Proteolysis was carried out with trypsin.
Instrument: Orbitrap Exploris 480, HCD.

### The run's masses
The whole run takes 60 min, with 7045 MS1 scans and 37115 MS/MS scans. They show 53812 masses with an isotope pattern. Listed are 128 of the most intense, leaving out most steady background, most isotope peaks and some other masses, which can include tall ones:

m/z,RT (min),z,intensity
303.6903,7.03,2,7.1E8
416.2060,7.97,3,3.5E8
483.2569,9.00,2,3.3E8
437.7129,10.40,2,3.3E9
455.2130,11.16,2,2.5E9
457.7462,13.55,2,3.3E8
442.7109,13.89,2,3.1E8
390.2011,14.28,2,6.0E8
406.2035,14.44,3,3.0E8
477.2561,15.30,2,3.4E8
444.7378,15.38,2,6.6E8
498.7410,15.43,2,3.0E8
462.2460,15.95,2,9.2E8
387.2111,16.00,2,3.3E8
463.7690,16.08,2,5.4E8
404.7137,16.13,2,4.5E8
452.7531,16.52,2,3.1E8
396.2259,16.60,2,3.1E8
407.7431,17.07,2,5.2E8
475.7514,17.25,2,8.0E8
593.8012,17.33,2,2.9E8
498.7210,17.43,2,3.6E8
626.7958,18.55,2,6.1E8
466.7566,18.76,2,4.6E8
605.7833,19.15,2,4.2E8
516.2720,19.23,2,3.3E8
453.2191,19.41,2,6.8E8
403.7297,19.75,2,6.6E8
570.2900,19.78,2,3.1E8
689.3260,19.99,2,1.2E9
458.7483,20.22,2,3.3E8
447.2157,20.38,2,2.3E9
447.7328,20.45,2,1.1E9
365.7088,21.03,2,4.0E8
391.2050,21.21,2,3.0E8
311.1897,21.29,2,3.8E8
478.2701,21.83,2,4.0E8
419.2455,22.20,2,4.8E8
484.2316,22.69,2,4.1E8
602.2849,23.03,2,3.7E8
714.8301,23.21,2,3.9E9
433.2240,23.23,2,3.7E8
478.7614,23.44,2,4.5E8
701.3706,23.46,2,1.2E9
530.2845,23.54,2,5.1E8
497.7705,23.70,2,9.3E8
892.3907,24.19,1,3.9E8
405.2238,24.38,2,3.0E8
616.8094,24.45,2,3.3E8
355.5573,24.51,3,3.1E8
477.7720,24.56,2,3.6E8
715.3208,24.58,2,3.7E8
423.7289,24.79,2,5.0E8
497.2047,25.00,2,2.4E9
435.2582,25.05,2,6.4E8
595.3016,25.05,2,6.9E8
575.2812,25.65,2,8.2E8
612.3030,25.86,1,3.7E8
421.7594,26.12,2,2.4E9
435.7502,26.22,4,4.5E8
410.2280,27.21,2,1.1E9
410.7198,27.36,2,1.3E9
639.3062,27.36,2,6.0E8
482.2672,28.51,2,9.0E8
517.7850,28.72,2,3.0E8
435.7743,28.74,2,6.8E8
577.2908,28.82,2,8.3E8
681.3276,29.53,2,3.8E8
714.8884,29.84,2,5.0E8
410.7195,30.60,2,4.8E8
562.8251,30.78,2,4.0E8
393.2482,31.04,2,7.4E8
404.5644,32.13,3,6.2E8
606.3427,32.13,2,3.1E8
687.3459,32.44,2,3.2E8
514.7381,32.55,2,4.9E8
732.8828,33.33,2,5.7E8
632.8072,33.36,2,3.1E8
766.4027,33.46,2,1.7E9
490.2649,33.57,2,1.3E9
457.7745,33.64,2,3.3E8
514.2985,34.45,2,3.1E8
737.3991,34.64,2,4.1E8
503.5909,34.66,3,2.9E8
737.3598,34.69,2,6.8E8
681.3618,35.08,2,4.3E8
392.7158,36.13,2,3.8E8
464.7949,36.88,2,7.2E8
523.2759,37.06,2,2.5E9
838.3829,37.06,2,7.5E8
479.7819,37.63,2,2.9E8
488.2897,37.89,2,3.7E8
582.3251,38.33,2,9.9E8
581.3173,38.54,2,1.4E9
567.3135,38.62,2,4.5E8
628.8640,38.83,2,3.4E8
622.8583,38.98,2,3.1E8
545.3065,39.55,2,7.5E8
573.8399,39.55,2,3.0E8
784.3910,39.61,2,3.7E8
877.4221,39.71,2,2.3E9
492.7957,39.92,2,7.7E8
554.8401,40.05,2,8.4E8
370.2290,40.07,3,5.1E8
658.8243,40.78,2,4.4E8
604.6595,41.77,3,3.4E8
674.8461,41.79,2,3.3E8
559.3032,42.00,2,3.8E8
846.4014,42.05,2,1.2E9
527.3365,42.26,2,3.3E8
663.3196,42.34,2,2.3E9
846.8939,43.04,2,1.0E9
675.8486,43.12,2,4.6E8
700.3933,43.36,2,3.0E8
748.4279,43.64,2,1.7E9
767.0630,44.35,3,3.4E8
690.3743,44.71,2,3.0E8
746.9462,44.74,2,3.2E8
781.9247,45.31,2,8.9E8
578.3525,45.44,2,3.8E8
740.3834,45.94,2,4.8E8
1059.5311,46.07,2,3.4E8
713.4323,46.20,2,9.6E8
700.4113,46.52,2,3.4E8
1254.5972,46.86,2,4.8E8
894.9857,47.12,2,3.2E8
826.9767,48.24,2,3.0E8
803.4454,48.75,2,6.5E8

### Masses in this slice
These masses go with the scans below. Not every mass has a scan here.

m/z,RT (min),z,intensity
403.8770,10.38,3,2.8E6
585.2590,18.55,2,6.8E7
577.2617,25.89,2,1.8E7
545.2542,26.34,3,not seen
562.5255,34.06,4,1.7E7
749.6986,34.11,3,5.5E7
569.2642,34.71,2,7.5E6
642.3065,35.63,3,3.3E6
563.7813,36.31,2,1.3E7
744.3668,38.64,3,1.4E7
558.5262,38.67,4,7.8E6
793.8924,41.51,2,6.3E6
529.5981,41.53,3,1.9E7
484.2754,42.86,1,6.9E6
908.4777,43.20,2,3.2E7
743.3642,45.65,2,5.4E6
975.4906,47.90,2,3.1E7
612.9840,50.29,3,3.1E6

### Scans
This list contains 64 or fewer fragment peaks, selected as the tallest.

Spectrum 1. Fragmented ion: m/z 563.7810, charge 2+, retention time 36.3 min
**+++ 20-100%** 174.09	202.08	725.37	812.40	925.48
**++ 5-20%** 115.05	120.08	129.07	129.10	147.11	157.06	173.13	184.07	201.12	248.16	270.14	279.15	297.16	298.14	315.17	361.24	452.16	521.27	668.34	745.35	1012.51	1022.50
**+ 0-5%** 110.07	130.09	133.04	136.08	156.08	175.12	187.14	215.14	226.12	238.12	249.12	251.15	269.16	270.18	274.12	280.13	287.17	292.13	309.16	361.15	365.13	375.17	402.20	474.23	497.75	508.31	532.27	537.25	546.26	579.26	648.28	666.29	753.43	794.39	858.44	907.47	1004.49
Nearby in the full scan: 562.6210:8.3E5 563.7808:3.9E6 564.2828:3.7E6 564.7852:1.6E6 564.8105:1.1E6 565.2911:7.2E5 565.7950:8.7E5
Match: NSLSGFC(+57.02)LTK (99%)
Peak annotations:
- immonium F, 120.08
- y1-H2O, 129.10
- y1-NH3, 130.09
- immonium C(cam), 133.04
- y1, 147.11
- internal-SL-CO, 173.13
- a2, 174.09
- b2-H2O, 184.07
- internal-LT-CO, 187.14
- internal-SL, 201.12
- b2, 202.08
- internal-LT, 215.14
- y2, 248.16
- internal-C(+57.02)L, 274.12
- a3, 287.17
- internal-SGF, 292.13
- b3-H2O, 297.16
- b3-NH3, 298.14
- b3, 315.17
- y3, 361.24
- internal-GFC(+57.02), 365.13
- internal-C(+57.02)LT, 375.17
- b4, 402.20
- internal-SGFC(+57.02), 452.16
- y9-H2O^2+, 497.75
- y4, 521.27
- y5, 668.34
- y6, 725.37
- y7-H2O, 794.39
- y7, 812.40
- y8-H2O, 907.47
- y8, 925.48
- y9, 1012.51

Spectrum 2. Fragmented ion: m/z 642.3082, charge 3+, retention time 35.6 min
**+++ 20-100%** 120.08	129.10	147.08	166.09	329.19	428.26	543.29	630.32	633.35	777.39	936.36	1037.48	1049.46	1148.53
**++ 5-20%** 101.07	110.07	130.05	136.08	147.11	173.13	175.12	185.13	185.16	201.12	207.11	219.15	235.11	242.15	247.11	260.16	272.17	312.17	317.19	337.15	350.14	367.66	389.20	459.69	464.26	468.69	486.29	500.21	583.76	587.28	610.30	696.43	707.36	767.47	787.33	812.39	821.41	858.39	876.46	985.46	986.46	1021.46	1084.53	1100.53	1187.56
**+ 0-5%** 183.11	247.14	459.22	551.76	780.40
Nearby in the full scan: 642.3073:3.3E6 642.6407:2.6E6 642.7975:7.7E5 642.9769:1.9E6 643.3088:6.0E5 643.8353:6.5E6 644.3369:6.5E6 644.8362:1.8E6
Match: KTNDQM(+15.99)SDLVFSDVPGR (99%)
Peak annotations:
- immonium Q, 101.07
- immonium F, 120.08
- y1, 175.12
- internal-FS-CO, 207.11
- internal-VF-CO, 219.15
- internal-FS, 235.11
- internal-VF, 247.14
- y3-NH3, 312.17
- y3, 329.19
- internal-FSD, 350.14
- b6^2+, 367.66
- y7^2+, 389.20
- y4, 428.26
- b4, 459.22
- b8-H2O^2+, 459.69
- b8^2+, 468.69
- y5, 543.29
- b5, 587.28
- y6, 630.32
- y7, 777.39
- y8, 876.46
- b8, 936.36
- b9-CH4SO, 985.46
- b9-CH4SO M+1, 986.46
- a9, 1021.46
- b9, 1049.46
- b10-CH4SO, 1084.53
- b10, 1148.53

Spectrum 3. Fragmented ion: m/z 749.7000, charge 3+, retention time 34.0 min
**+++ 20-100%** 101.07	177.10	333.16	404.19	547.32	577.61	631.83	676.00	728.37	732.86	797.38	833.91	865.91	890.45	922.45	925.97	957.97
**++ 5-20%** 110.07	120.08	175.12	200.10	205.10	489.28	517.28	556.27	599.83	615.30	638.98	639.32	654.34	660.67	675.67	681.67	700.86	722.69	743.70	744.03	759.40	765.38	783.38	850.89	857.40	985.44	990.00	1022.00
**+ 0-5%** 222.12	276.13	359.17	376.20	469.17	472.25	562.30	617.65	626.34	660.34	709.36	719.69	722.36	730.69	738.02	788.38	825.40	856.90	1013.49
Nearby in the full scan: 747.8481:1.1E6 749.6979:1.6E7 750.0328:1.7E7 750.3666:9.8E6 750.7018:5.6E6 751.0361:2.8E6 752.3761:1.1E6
Match: GFQAIHESDM(+15.99)SLRPDLSTAR (99%)
Peak annotations:
- immonium Q, 101.07
- immonium H, 110.07
- immonium F, 120.08
- y1, 175.12
- a2, 177.10
- internal-QA, 200.10
- b2, 205.10
- internal-FQ, 276.13
- b3, 333.16
- a4, 376.20
- b4, 404.19
- internal-HESD, 469.17
- a5, 489.28
- b5, 517.28
- y5, 547.32
- y11-CH4SO^2+, 599.83
- a6, 626.34
- y11^2+, 631.83
- y17^3+, 638.98
- y17^3+ M+1, 639.32
- b6, 654.34
- y18^3+, 681.67
- y13-CH4SO^2+, 700.86
- precursor-CH4SO^3+, 728.37
- y19^3+, 730.69
- y13^2+, 732.86
- precursor-H2O^3+, 743.70
- precursor-NH3^3+, 744.03
- y7, 759.40
- y14-CH4SO^2+, 765.38
- b7, 783.38
- y14-H2O^2+, 788.38
- y14^2+, 797.38
- y15-CH4SO^2+, 833.91
- b15^2+, 850.89
- y15-H2O^2+, 856.90
- y15-NH3^2+, 857.40
- y15^2+, 865.91
- y16-CH4SO^2+, 890.45
- y16^2+, 922.45
- y17-CH4SO^2+, 925.97
- y17^2+, 957.97
- b9, 985.44
- y18-CH4SO^2+, 990.00
- y18-NH3^2+, 1013.49
- y18^2+, 1022.00

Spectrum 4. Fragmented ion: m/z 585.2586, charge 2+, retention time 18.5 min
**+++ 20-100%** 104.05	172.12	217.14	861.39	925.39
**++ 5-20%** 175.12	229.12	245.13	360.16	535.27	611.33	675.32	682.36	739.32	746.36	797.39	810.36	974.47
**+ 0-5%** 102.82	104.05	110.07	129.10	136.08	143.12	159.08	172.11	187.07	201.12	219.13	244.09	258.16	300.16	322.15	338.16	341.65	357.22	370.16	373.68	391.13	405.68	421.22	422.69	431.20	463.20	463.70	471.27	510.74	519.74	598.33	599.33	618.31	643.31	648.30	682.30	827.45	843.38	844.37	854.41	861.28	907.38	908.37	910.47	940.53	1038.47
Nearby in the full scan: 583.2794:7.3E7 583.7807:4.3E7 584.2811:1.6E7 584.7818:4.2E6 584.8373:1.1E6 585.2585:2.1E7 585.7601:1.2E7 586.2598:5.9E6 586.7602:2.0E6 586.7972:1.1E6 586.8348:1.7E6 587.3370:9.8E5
Match: MLDAGM(+15.99)NVM(+15.99)R (99%)
Peak annotations:
- immonium M, 104.05
- internal-DA-CO, 159.08
- y1, 175.12
- internal-DA, 187.07
- internal-LD-CO, 201.12
- a2, 217.14
- internal-LD, 229.12
- internal-DAG, 244.09
- b2, 245.13
- y2-CH4SO, 258.16
- internal-LDA, 300.16
- y2, 322.15
- y6-CH4SO^2+, 338.16
- y5^2+, 341.65
- y3-CH4SO, 357.22
- b3, 360.16
- y6^2+, 370.16
- y7-CH4SO^2+, 373.68
- internal-DAGM(+15.99), 391.13
- y7^2+, 405.68
- y3, 421.22
- b4, 431.20
- y8^2+, 463.20
- y8^2+ M+1, 463.70
- y4-CH4SO, 471.27
- y9-H2O^2+, 510.74
- y9^2+, 519.74
- y4, 535.27
- y5-CH4SO, 618.31
- y6-CH4SO, 675.32
- y5, 682.30
- y6, 739.32
- y7-CH4SO, 746.36
- y7, 810.36
- y8-CH4SO, 861.39
- y8-H2O, 907.38
- y8-NH3, 908.37
- y8, 925.39
- y9-CH4SO, 974.47
- y9, 1038.47

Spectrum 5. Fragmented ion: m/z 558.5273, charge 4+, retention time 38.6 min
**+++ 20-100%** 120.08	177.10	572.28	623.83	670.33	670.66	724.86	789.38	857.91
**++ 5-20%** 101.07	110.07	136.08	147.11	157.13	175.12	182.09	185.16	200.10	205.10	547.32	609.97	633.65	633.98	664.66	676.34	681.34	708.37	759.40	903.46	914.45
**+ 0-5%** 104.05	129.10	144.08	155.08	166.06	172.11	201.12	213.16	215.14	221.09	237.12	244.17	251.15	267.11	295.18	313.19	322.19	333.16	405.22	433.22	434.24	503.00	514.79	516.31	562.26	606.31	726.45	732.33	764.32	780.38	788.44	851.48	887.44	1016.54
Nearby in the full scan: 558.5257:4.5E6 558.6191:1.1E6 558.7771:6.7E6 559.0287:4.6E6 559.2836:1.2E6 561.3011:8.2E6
Compared with scan 3, this peptide measures about 16.00 Da lighter. Recurring here: that scan's b2, b3, y1, y5 and y7. Moved by the same mass, divided by the ion's charge: that scan's y11^2+ to 623.83, y13^2+ to 724.86, y14^2+ to 789.38, y15^2+ to 857.91, y16^2+ to 914.45.
Match: GFQAIHESDMSLRPDLSTAR (99%)
Peak annotations:
- immonium Q, 101.07
- immonium M, 104.05
- immonium H, 110.07
- immonium F, 120.08
- internal-QA-CO, 172.11
- y1, 175.12
- a2, 177.10
- internal-QA, 200.10
- internal-SL, 201.12
- b2, 205.10
- internal-IH, 251.15
- internal-HE, 267.11
- internal-QAI, 313.19
- internal-AIH, 322.19
- b3, 333.16
- y4, 434.24
- y9^2+, 514.79
- y5, 547.32
- b15^3+, 562.26
- y15^3+, 572.28
- y16^3+, 609.97
- y11^2+, 623.83
- y17^3+, 633.65
- y17^3+ M+1, 633.98
- y18^3+, 676.34
- y12^2+, 681.34
- y13^2+, 724.86
- y7, 759.40
- y14-H2O^2+, 780.38
- y14^2+, 789.38
- y15^2+, 857.91
- y16^2+, 914.45

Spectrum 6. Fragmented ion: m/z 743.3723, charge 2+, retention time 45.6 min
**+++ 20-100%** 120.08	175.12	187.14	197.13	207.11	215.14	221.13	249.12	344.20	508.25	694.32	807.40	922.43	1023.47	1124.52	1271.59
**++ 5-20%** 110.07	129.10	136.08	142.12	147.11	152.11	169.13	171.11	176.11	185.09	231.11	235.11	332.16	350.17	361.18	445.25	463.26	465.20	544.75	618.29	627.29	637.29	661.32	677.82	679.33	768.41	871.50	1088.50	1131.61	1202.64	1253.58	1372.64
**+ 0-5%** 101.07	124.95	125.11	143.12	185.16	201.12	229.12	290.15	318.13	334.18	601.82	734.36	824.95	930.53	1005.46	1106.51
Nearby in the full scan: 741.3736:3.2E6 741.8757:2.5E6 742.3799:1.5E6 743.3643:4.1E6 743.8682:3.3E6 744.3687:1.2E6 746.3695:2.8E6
Match: LTFTTDLGEFADR (90%)
Peak annotations:
- immonium F, 120.08
- internal-LG-CO, 143.12
- internal-LG, 171.11
- y1, 175.12
- a2, 187.14
- b2-H2O, 197.13
- internal-DL-CO, 201.12
- b2, 215.14
- internal-TF-CO, 221.13
- internal-DL, 229.12
- internal-TF-H2O, 231.11
- internal-TF, 249.12
- y2, 290.15
- internal-TTD, 318.13
- internal-TFT-H2O, 332.16
- b3-H2O, 344.20
- internal-TFT, 350.17
- y3, 361.18
- b4-H2O, 445.25
- b4, 463.26
- internal-FTTD, 465.20
- y4, 508.25
- y11-H2O^2+, 627.29
- y5, 637.29
- b6-H2O, 661.32
- y12-H2O^2+, 677.82
- b6, 679.33
- y6, 694.32
- precursor-H2O^2+, 734.36
- y7, 807.40
- y8, 922.43
- y9-H2O, 1005.46
- y9, 1023.47
- y10-H2O, 1106.51
- y10, 1124.52
- y11-H2O, 1253.58
- y11, 1271.59
- y12, 1372.64

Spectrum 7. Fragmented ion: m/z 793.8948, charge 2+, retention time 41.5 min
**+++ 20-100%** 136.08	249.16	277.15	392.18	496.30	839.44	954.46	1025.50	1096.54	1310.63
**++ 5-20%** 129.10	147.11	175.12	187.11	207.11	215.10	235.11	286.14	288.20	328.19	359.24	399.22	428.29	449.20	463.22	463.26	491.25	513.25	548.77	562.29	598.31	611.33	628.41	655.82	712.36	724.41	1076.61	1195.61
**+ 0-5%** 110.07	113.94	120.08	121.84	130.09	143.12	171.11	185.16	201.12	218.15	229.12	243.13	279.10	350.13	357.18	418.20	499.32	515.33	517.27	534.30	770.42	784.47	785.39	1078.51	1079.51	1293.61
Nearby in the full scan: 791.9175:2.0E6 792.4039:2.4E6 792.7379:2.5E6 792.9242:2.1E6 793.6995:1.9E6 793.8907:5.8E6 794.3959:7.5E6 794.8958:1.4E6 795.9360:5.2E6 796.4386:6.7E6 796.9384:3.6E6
Match: YLDVAADDLDHALR (99%)
Peak annotations:
- immonium H, 110.07
- immonium Y, 136.08
- internal-VA-CO, 143.12
- internal-VA, 171.11
- y1, 175.12
- internal-DV-CO, 187.11
- internal-LD-CO, 201.12
- internal-DV, 215.10
- internal-LD, 229.12
- a2, 249.16
- b2, 277.15
- internal-DVA, 286.14
- y2, 288.20
- internal-LDV, 328.19
- internal-DVAA, 357.18
- y3, 359.24
- b3, 392.18
- internal-LDVA, 399.22
- a4, 463.26
- b4, 491.25
- y4, 496.30
- y9^2+, 513.25
- y10^2+, 548.77
- b5, 562.29
- y11^2+, 598.31
- y5, 611.33
- y12^2+, 655.82
- y13^2+, 712.36
- y6, 724.41
- precursor-NH3^2+, 785.39
- y7, 839.44
- y8, 954.46
- y9, 1025.50
- y10-NH3, 1079.51
- y10, 1096.54
- y11, 1195.61
- y12-NH3, 1293.61
- y12, 1310.63

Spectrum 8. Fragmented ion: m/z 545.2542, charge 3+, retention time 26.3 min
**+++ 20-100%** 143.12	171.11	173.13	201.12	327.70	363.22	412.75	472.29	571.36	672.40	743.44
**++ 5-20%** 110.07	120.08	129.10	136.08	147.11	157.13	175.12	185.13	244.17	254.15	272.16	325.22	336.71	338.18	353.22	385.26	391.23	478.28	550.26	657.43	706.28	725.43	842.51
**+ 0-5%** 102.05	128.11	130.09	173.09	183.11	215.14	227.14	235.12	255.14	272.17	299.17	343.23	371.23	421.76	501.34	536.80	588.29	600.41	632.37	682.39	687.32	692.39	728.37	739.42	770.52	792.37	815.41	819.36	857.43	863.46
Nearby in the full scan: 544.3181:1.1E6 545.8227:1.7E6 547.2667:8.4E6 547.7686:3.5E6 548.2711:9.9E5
Match: IGEM(+15.99)AC(+57.02)VAVHPDYR (90%)
Peak annotations:
- immonium E, 102.05
- immonium H, 110.07
- immonium Y, 136.08
- a2, 143.12
- b2, 171.11
- y1, 175.12
- a3, 272.16
- y2, 338.18
- y4, 550.26
- y5, 687.32
- y7, 857.43

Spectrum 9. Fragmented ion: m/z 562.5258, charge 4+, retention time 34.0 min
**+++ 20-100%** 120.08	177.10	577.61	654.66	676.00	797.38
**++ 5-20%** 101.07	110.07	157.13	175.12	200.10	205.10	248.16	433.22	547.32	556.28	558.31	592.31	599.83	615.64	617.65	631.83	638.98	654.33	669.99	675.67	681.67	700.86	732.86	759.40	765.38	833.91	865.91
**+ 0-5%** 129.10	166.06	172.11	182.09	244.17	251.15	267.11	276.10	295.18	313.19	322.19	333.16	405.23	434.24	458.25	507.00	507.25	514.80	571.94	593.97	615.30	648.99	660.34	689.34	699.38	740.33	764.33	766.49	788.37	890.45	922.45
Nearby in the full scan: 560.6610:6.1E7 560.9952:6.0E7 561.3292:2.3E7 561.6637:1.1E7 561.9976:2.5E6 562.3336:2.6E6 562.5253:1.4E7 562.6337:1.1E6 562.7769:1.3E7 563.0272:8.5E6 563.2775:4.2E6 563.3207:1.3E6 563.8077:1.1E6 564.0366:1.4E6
The same neutral mass as scan 3, in a different charge state and at about the same time. The peaks in common include that scan's y7, y11^2+, y13^2+, y14^2+, y15^2+, y16^2+, y17^3+ and y18^3+.
Match: GFQAIHESDM(+15.99)SLRPDLSTAR (99%)
Peak annotations:
- immonium Q, 101.07
- immonium H, 110.07
- immonium F, 120.08
- internal-QA-CO, 172.11
- y1, 175.12
- a2, 177.10
- internal-QA, 200.10
- b2, 205.10
- internal-IH, 251.15
- internal-HE, 267.11
- internal-QAI, 313.19
- internal-AIH, 322.19
- b3, 333.16
- y4, 434.24
- y8^2+, 458.25
- y9^2+, 514.80
- y5, 547.32
- y10^2+, 558.31
- y15^3+, 577.61
- y11-CH4SO^2+, 599.83
- y16^3+, 615.30
- y16^3+ M+1, 615.64
- y11^2+, 631.83
- y17^3+, 638.98
- b6, 654.33
- y18^3+, 681.67
- y12^2+, 689.34
- y13-CH4SO^2+, 700.86
- y13^2+, 732.86
- y7, 759.40
- y14-CH4SO^2+, 765.38
- y14-H2O^2+, 788.37
- y14^2+, 797.38
- y15-CH4SO^2+, 833.91
- y15^2+, 865.91
- y16-CH4SO^2+, 890.45
- y16^2+, 922.45

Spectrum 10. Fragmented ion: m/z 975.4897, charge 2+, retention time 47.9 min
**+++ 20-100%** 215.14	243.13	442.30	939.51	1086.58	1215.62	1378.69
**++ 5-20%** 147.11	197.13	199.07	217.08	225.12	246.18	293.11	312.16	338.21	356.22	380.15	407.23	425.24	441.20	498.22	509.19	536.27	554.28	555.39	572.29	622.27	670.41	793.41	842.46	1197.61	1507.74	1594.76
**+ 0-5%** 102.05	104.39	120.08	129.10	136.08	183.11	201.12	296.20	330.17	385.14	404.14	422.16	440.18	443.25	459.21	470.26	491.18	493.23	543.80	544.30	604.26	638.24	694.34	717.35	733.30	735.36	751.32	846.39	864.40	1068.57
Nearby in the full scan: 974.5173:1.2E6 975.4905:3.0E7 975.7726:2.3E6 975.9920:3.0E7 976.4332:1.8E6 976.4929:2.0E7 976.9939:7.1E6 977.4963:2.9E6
Match: ELLSEYEFPGDDLPVVK (99%)
Peak annotations:
- a1, 102.05
- immonium F, 120.08
- y1-H2O, 129.10
- immonium Y, 136.08
- y1, 147.11
- internal-LS-H2O, 183.11
- internal-PV, 197.13
- internal-SE-H2O, 199.07
- internal-LS, 201.12
- a2, 215.14
- internal-SE, 217.08
- b2-H2O, 225.12
- b2, 243.13
- y2, 246.18
- internal-EY, 293.11
- internal-PVV, 296.20
- internal-LSE-H2O, 312.16
- internal-LSE, 330.17
- b3-H2O, 338.21
- b3, 356.22
- internal-SEY, 380.15
- internal-PGDD, 385.14
- internal-EYE-H2O, 404.14
- internal-EYE, 422.16
- b4-H2O, 425.24
- internal-YEF, 440.18
- internal-DDLP, 441.20
- y4, 442.30
- b4, 443.25
- y9^2+, 470.26
- internal-LSEY, 493.23
- internal-PGDDL, 498.22
- internal-SEYE, 509.19
- y10^2+, 543.80
- a5, 544.30
- b5-H2O, 554.28
- y5, 555.39
- b5, 572.29
- y6, 670.41
- b6-H2O, 717.35
- b6, 735.36
- y8, 842.46
- b7-H2O, 846.39
- b7, 864.40
- y9, 939.51
- y10-H2O, 1068.57
- y10, 1086.58
- y11-H2O, 1197.61
- y11, 1215.62
- y12, 1378.69
- y13, 1507.74
- y14, 1594.76

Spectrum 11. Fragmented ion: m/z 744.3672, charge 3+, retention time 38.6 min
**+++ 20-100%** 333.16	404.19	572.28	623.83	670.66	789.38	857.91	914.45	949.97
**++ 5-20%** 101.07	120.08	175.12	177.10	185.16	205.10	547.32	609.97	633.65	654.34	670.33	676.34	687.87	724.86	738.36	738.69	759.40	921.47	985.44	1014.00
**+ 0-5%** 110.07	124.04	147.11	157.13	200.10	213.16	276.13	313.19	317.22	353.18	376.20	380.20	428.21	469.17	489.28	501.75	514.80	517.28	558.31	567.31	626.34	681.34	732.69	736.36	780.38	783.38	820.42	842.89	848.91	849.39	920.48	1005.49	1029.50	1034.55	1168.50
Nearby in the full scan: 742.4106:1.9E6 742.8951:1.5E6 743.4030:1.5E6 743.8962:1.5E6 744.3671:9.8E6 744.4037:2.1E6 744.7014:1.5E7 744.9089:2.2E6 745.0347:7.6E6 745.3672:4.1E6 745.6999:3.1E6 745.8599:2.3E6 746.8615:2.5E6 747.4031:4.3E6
Same neutral mass as scan 5, in a different charge state and at about the same time. The peaks in common include scan 5's y11^2+, y12^2+, y13^2+, y14^2+, y15^2+, y16^2+, y17^3+ and y18^3+.
Match: GFQAIHESDMSLRPDLSTAR (99%)
Peak annotations:
- immonium Q, 101.07
- immonium H, 110.07
- immonium F, 120.08
- y1, 175.12
- a2, 177.10
- internal-QA, 200.10
- b2, 205.10
- internal-FQ, 276.13
- internal-QAI, 313.19
- b3, 333.16
- a4, 376.20
- y7^2+, 380.20
- b4, 404.19
- internal-HESD, 469.17
- a5, 489.28
- y9^2+, 514.80
- b5, 517.28
- y5, 547.32
- y10^2+, 558.31
- y11^2+, 623.83
- a6, 626.34
- y17^3+, 633.65
- b6, 654.34
- y18^3+, 676.34
- y12^2+, 681.34
- y13^2+, 724.86
- precursor-H2O^3+, 738.36
- precursor-NH3^3+, 738.69
- y7, 759.40
- y14-H2O^2+, 780.38
- b7, 783.38
- y14^2+, 789.38
- b15^2+, 842.89
- y15-H2O^2+, 848.91
- y15-NH3^2+, 849.39
- y15^2+, 857.91
- y16^2+, 914.45
- y17^2+, 949.97
- b9, 985.44
- y18-NH3^2+, 1005.49
- y18^2+, 1014.00

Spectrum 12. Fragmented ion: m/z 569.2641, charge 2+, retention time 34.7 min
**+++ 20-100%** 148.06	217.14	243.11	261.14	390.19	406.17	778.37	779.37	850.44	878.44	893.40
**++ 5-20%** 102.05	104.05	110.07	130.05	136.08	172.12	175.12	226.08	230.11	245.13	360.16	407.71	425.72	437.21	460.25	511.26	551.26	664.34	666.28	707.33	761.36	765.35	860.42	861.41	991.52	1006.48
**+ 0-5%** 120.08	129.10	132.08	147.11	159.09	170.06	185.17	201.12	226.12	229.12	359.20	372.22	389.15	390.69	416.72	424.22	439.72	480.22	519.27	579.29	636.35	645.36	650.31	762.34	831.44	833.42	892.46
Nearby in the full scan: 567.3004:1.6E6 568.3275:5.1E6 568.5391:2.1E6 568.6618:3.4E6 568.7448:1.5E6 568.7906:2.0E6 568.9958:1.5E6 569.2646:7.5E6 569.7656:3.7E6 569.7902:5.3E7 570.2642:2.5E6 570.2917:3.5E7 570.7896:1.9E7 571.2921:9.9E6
Relative to scan 4, this peptide measures about 31.99 Da lighter. The peaks in common include that scan's b2, b3 and y1. Shifted by that mass: scan 4's y5 to 650.31, y6 to 707.33, y7 to 778.37, y8 to 893.40, y9 to 1006.48.
Match: MLDAGMNVMR (99%)
Peak annotations:
- immonium M, 104.05
- y1, 175.12
- a2, 217.14
- b2, 245.13
- b3, 360.16
- y4, 519.27
- y5, 650.31
- y6, 707.33
- y7, 778.37
- y8, 893.40
- y9, 1006.48

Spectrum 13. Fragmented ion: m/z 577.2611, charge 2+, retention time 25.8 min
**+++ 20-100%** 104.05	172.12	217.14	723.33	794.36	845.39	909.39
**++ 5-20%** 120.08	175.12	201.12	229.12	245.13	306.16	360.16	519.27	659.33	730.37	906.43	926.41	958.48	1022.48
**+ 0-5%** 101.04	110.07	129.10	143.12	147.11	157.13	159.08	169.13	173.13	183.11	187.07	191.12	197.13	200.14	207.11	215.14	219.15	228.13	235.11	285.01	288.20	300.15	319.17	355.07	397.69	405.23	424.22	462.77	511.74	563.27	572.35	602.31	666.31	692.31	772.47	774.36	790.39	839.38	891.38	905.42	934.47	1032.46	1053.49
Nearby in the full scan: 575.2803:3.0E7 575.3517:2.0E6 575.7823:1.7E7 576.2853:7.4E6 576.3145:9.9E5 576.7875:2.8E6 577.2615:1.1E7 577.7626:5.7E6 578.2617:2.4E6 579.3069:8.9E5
Relative to scan 4, this peptide measures about 15.99 Da lighter. Shared peaks include that scan's b2, b3 and y1. Shifted by that mass: scan 4's y2 to 306.16, y3 to 405.23, y4 to 519.27, y5 to 666.31, y6 to 723.33.
Match: MLDAGM(+15.99)NVMR (99%)
Peak annotations:
- immonium M, 104.05
- internal-DA-CO, 159.08
- y1, 175.12
- internal-DA, 187.07
- internal-LD-CO, 201.12
- a2, 217.14
- internal-LD, 229.12
- b2, 245.13
- internal-LDA, 300.15
- y2, 306.16
- b3, 360.16
- y7^2+, 397.69
- y3, 405.23
- y9^2+, 511.74
- y4, 519.27
- y5-CH4SO, 602.31
- y6-CH4SO, 659.33
- y5, 666.31
- y6, 723.33
- y7-CH4SO, 730.37
- y7, 794.36
- y8-CH4SO, 845.39
- y8-H2O, 891.38
- y8, 909.39
- y9-CH4SO, 958.48
- y9, 1022.48

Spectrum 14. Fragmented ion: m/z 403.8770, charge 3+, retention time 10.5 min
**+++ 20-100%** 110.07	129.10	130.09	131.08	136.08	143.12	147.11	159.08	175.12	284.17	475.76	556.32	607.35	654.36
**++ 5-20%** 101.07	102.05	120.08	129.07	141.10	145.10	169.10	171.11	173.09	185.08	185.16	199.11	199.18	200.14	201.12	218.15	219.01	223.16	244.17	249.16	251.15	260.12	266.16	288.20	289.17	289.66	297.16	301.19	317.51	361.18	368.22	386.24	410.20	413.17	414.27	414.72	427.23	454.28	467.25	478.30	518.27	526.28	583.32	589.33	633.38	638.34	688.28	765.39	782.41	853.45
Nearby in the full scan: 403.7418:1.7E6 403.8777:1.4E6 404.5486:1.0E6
Match: SATPAQAQ(+0.98)AVHK (99%)
Peak annotations:
- immonium Q, 101.07
- immonium H, 110.07
- y1-H2O, 129.10
- y1-NH3, 130.09
- a2, 131.08
- y1, 147.11
- b2, 159.08
- b3, 260.12
- y2-H2O, 266.16
- y2, 284.17
- internal-PAQ, 297.16
- y9^3+, 317.51
- b5-H2O, 410.20
- y8^2+, 427.23
- y4, 454.28
- y9-NH3^2+, 467.25
- y9^2+, 475.76
- y10^2+, 526.28
- y5, 583.32
- y6, 654.36
- y7-NH3, 765.39
- y7, 782.41
- y8, 853.45

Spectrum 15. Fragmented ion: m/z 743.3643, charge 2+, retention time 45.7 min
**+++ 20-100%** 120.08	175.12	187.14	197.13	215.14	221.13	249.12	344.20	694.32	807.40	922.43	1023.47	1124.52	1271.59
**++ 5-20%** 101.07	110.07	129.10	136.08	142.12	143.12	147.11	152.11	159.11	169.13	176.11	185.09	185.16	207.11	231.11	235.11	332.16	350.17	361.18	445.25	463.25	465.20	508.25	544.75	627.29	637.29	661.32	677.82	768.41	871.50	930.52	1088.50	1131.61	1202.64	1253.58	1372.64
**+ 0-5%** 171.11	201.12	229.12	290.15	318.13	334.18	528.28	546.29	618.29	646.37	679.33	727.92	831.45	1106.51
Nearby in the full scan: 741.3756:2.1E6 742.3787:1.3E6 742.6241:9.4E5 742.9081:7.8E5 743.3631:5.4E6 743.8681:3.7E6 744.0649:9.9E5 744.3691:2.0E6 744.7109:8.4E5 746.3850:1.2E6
The same precursor as scan 6 and at about the same time. Shared peaks include that scan's y5, y6, y7, y8, y9, y10, y11 and y12.
Match: LTFTTDLGEFADR (99%)
Peak annotations:
- immonium F, 120.08
- internal-LG-CO, 143.12
- internal-LG, 171.11
- y1, 175.12
- a2, 187.14
- b2-H2O, 197.13
- internal-DL-CO, 201.12
- b2, 215.14
- internal-TF-CO, 221.13
- internal-DL, 229.12
- internal-TF-H2O, 231.11
- internal-TF, 249.12
- y2, 290.15
- internal-TTD, 318.13
- internal-TFT-H2O, 332.16
- b3-H2O, 344.20
- internal-TFT, 350.17
- y3, 361.18
- b4-H2O, 445.25
- b4, 463.25
- internal-FTTD, 465.20
- y4, 508.25
- b5-H2O, 546.29
- y11-H2O^2+, 627.29
- y5, 637.29
- b6-H2O, 661.32
- y12-H2O^2+, 677.82
- b6, 679.33
- y6, 694.32
- y7, 807.40
- y8, 922.43
- y9, 1023.47
- y10-H2O, 1106.51
- y10, 1124.52
- y11-H2O, 1253.58
- y11, 1271.59
- y12, 1372.64

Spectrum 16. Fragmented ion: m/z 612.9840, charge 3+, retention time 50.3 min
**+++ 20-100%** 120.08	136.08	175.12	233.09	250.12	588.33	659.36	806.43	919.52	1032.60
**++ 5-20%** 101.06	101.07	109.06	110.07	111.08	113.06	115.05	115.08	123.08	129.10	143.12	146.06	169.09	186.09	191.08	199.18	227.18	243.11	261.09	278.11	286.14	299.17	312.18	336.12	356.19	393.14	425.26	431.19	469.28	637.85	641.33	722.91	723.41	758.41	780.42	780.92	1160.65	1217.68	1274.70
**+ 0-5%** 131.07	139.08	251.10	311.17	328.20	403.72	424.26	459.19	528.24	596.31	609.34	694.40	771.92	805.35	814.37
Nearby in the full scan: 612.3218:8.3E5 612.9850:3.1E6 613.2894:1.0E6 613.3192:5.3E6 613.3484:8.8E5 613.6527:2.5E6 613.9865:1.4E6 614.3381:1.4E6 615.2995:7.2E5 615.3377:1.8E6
Match: NYDGLGGQLLFAYLHR (99%)
Peak annotations:
- immonium Q, 101.07
- immonium H, 110.07
- internal-GG, 115.05
- immonium F, 120.08
- immonium Y, 136.08
- y1, 175.12
- internal-GQ, 186.09
- internal-LL-CO, 199.18
- internal-LL, 227.18
- internal-GGQ, 243.11
- a2, 250.12
- b2-NH3, 261.09
- b2, 278.11
- internal-DGL, 286.14
- internal-GQL, 299.17
- y2, 312.18
- internal-YDG, 336.12
- internal-LGGQ, 356.19
- b3, 393.14
- y6^2+, 403.72
- y3, 425.26
- y4, 588.33
- y10^2+, 609.34
- y11^2+, 637.85
- y5, 659.36
- y12^2+, 694.40
- y13^2+, 722.91
- y13^2+ M+1, 723.41
- y14^2+, 780.42
- y14^2+ M+1, 780.92
- b8, 805.35
- y6, 806.43
- y7, 919.52
- y8, 1032.60
- y9, 1160.65
- y10, 1217.68
- y11, 1274.70

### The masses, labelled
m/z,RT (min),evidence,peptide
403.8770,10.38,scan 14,SATPAQAQ(+0.98)AVHK
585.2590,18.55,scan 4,MLDAGM(+15.99)NVM(+15.99)R
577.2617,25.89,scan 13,MLDAGM(+15.99)NVMR
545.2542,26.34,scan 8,IGEM(+15.99)AC(+57.02)VAVHPDYR
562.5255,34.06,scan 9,GFQAIHESDM(+15.99)SLRPDLSTAR
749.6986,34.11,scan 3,GFQAIHESDM(+15.99)SLRPDLSTAR
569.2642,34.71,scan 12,MLDAGMNVMR
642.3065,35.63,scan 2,KTNDQM(+15.99)SDLVFSDVPGR
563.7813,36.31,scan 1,NSLSGFC(+57.02)LTK
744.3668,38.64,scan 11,GFQAIHESDMSLRPDLSTAR
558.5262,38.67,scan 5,GFQAIHESDMSLRPDLSTAR
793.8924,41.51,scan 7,YLDVAADDLDHALR
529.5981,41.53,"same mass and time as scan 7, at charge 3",YLDVAADDLDHALR
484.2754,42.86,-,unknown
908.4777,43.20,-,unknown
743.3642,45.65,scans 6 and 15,LTFTTDLGEFADR
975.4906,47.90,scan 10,ELLSEYEFPGDDLPVVK
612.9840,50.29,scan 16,NYDGLGGQLLFAYLHR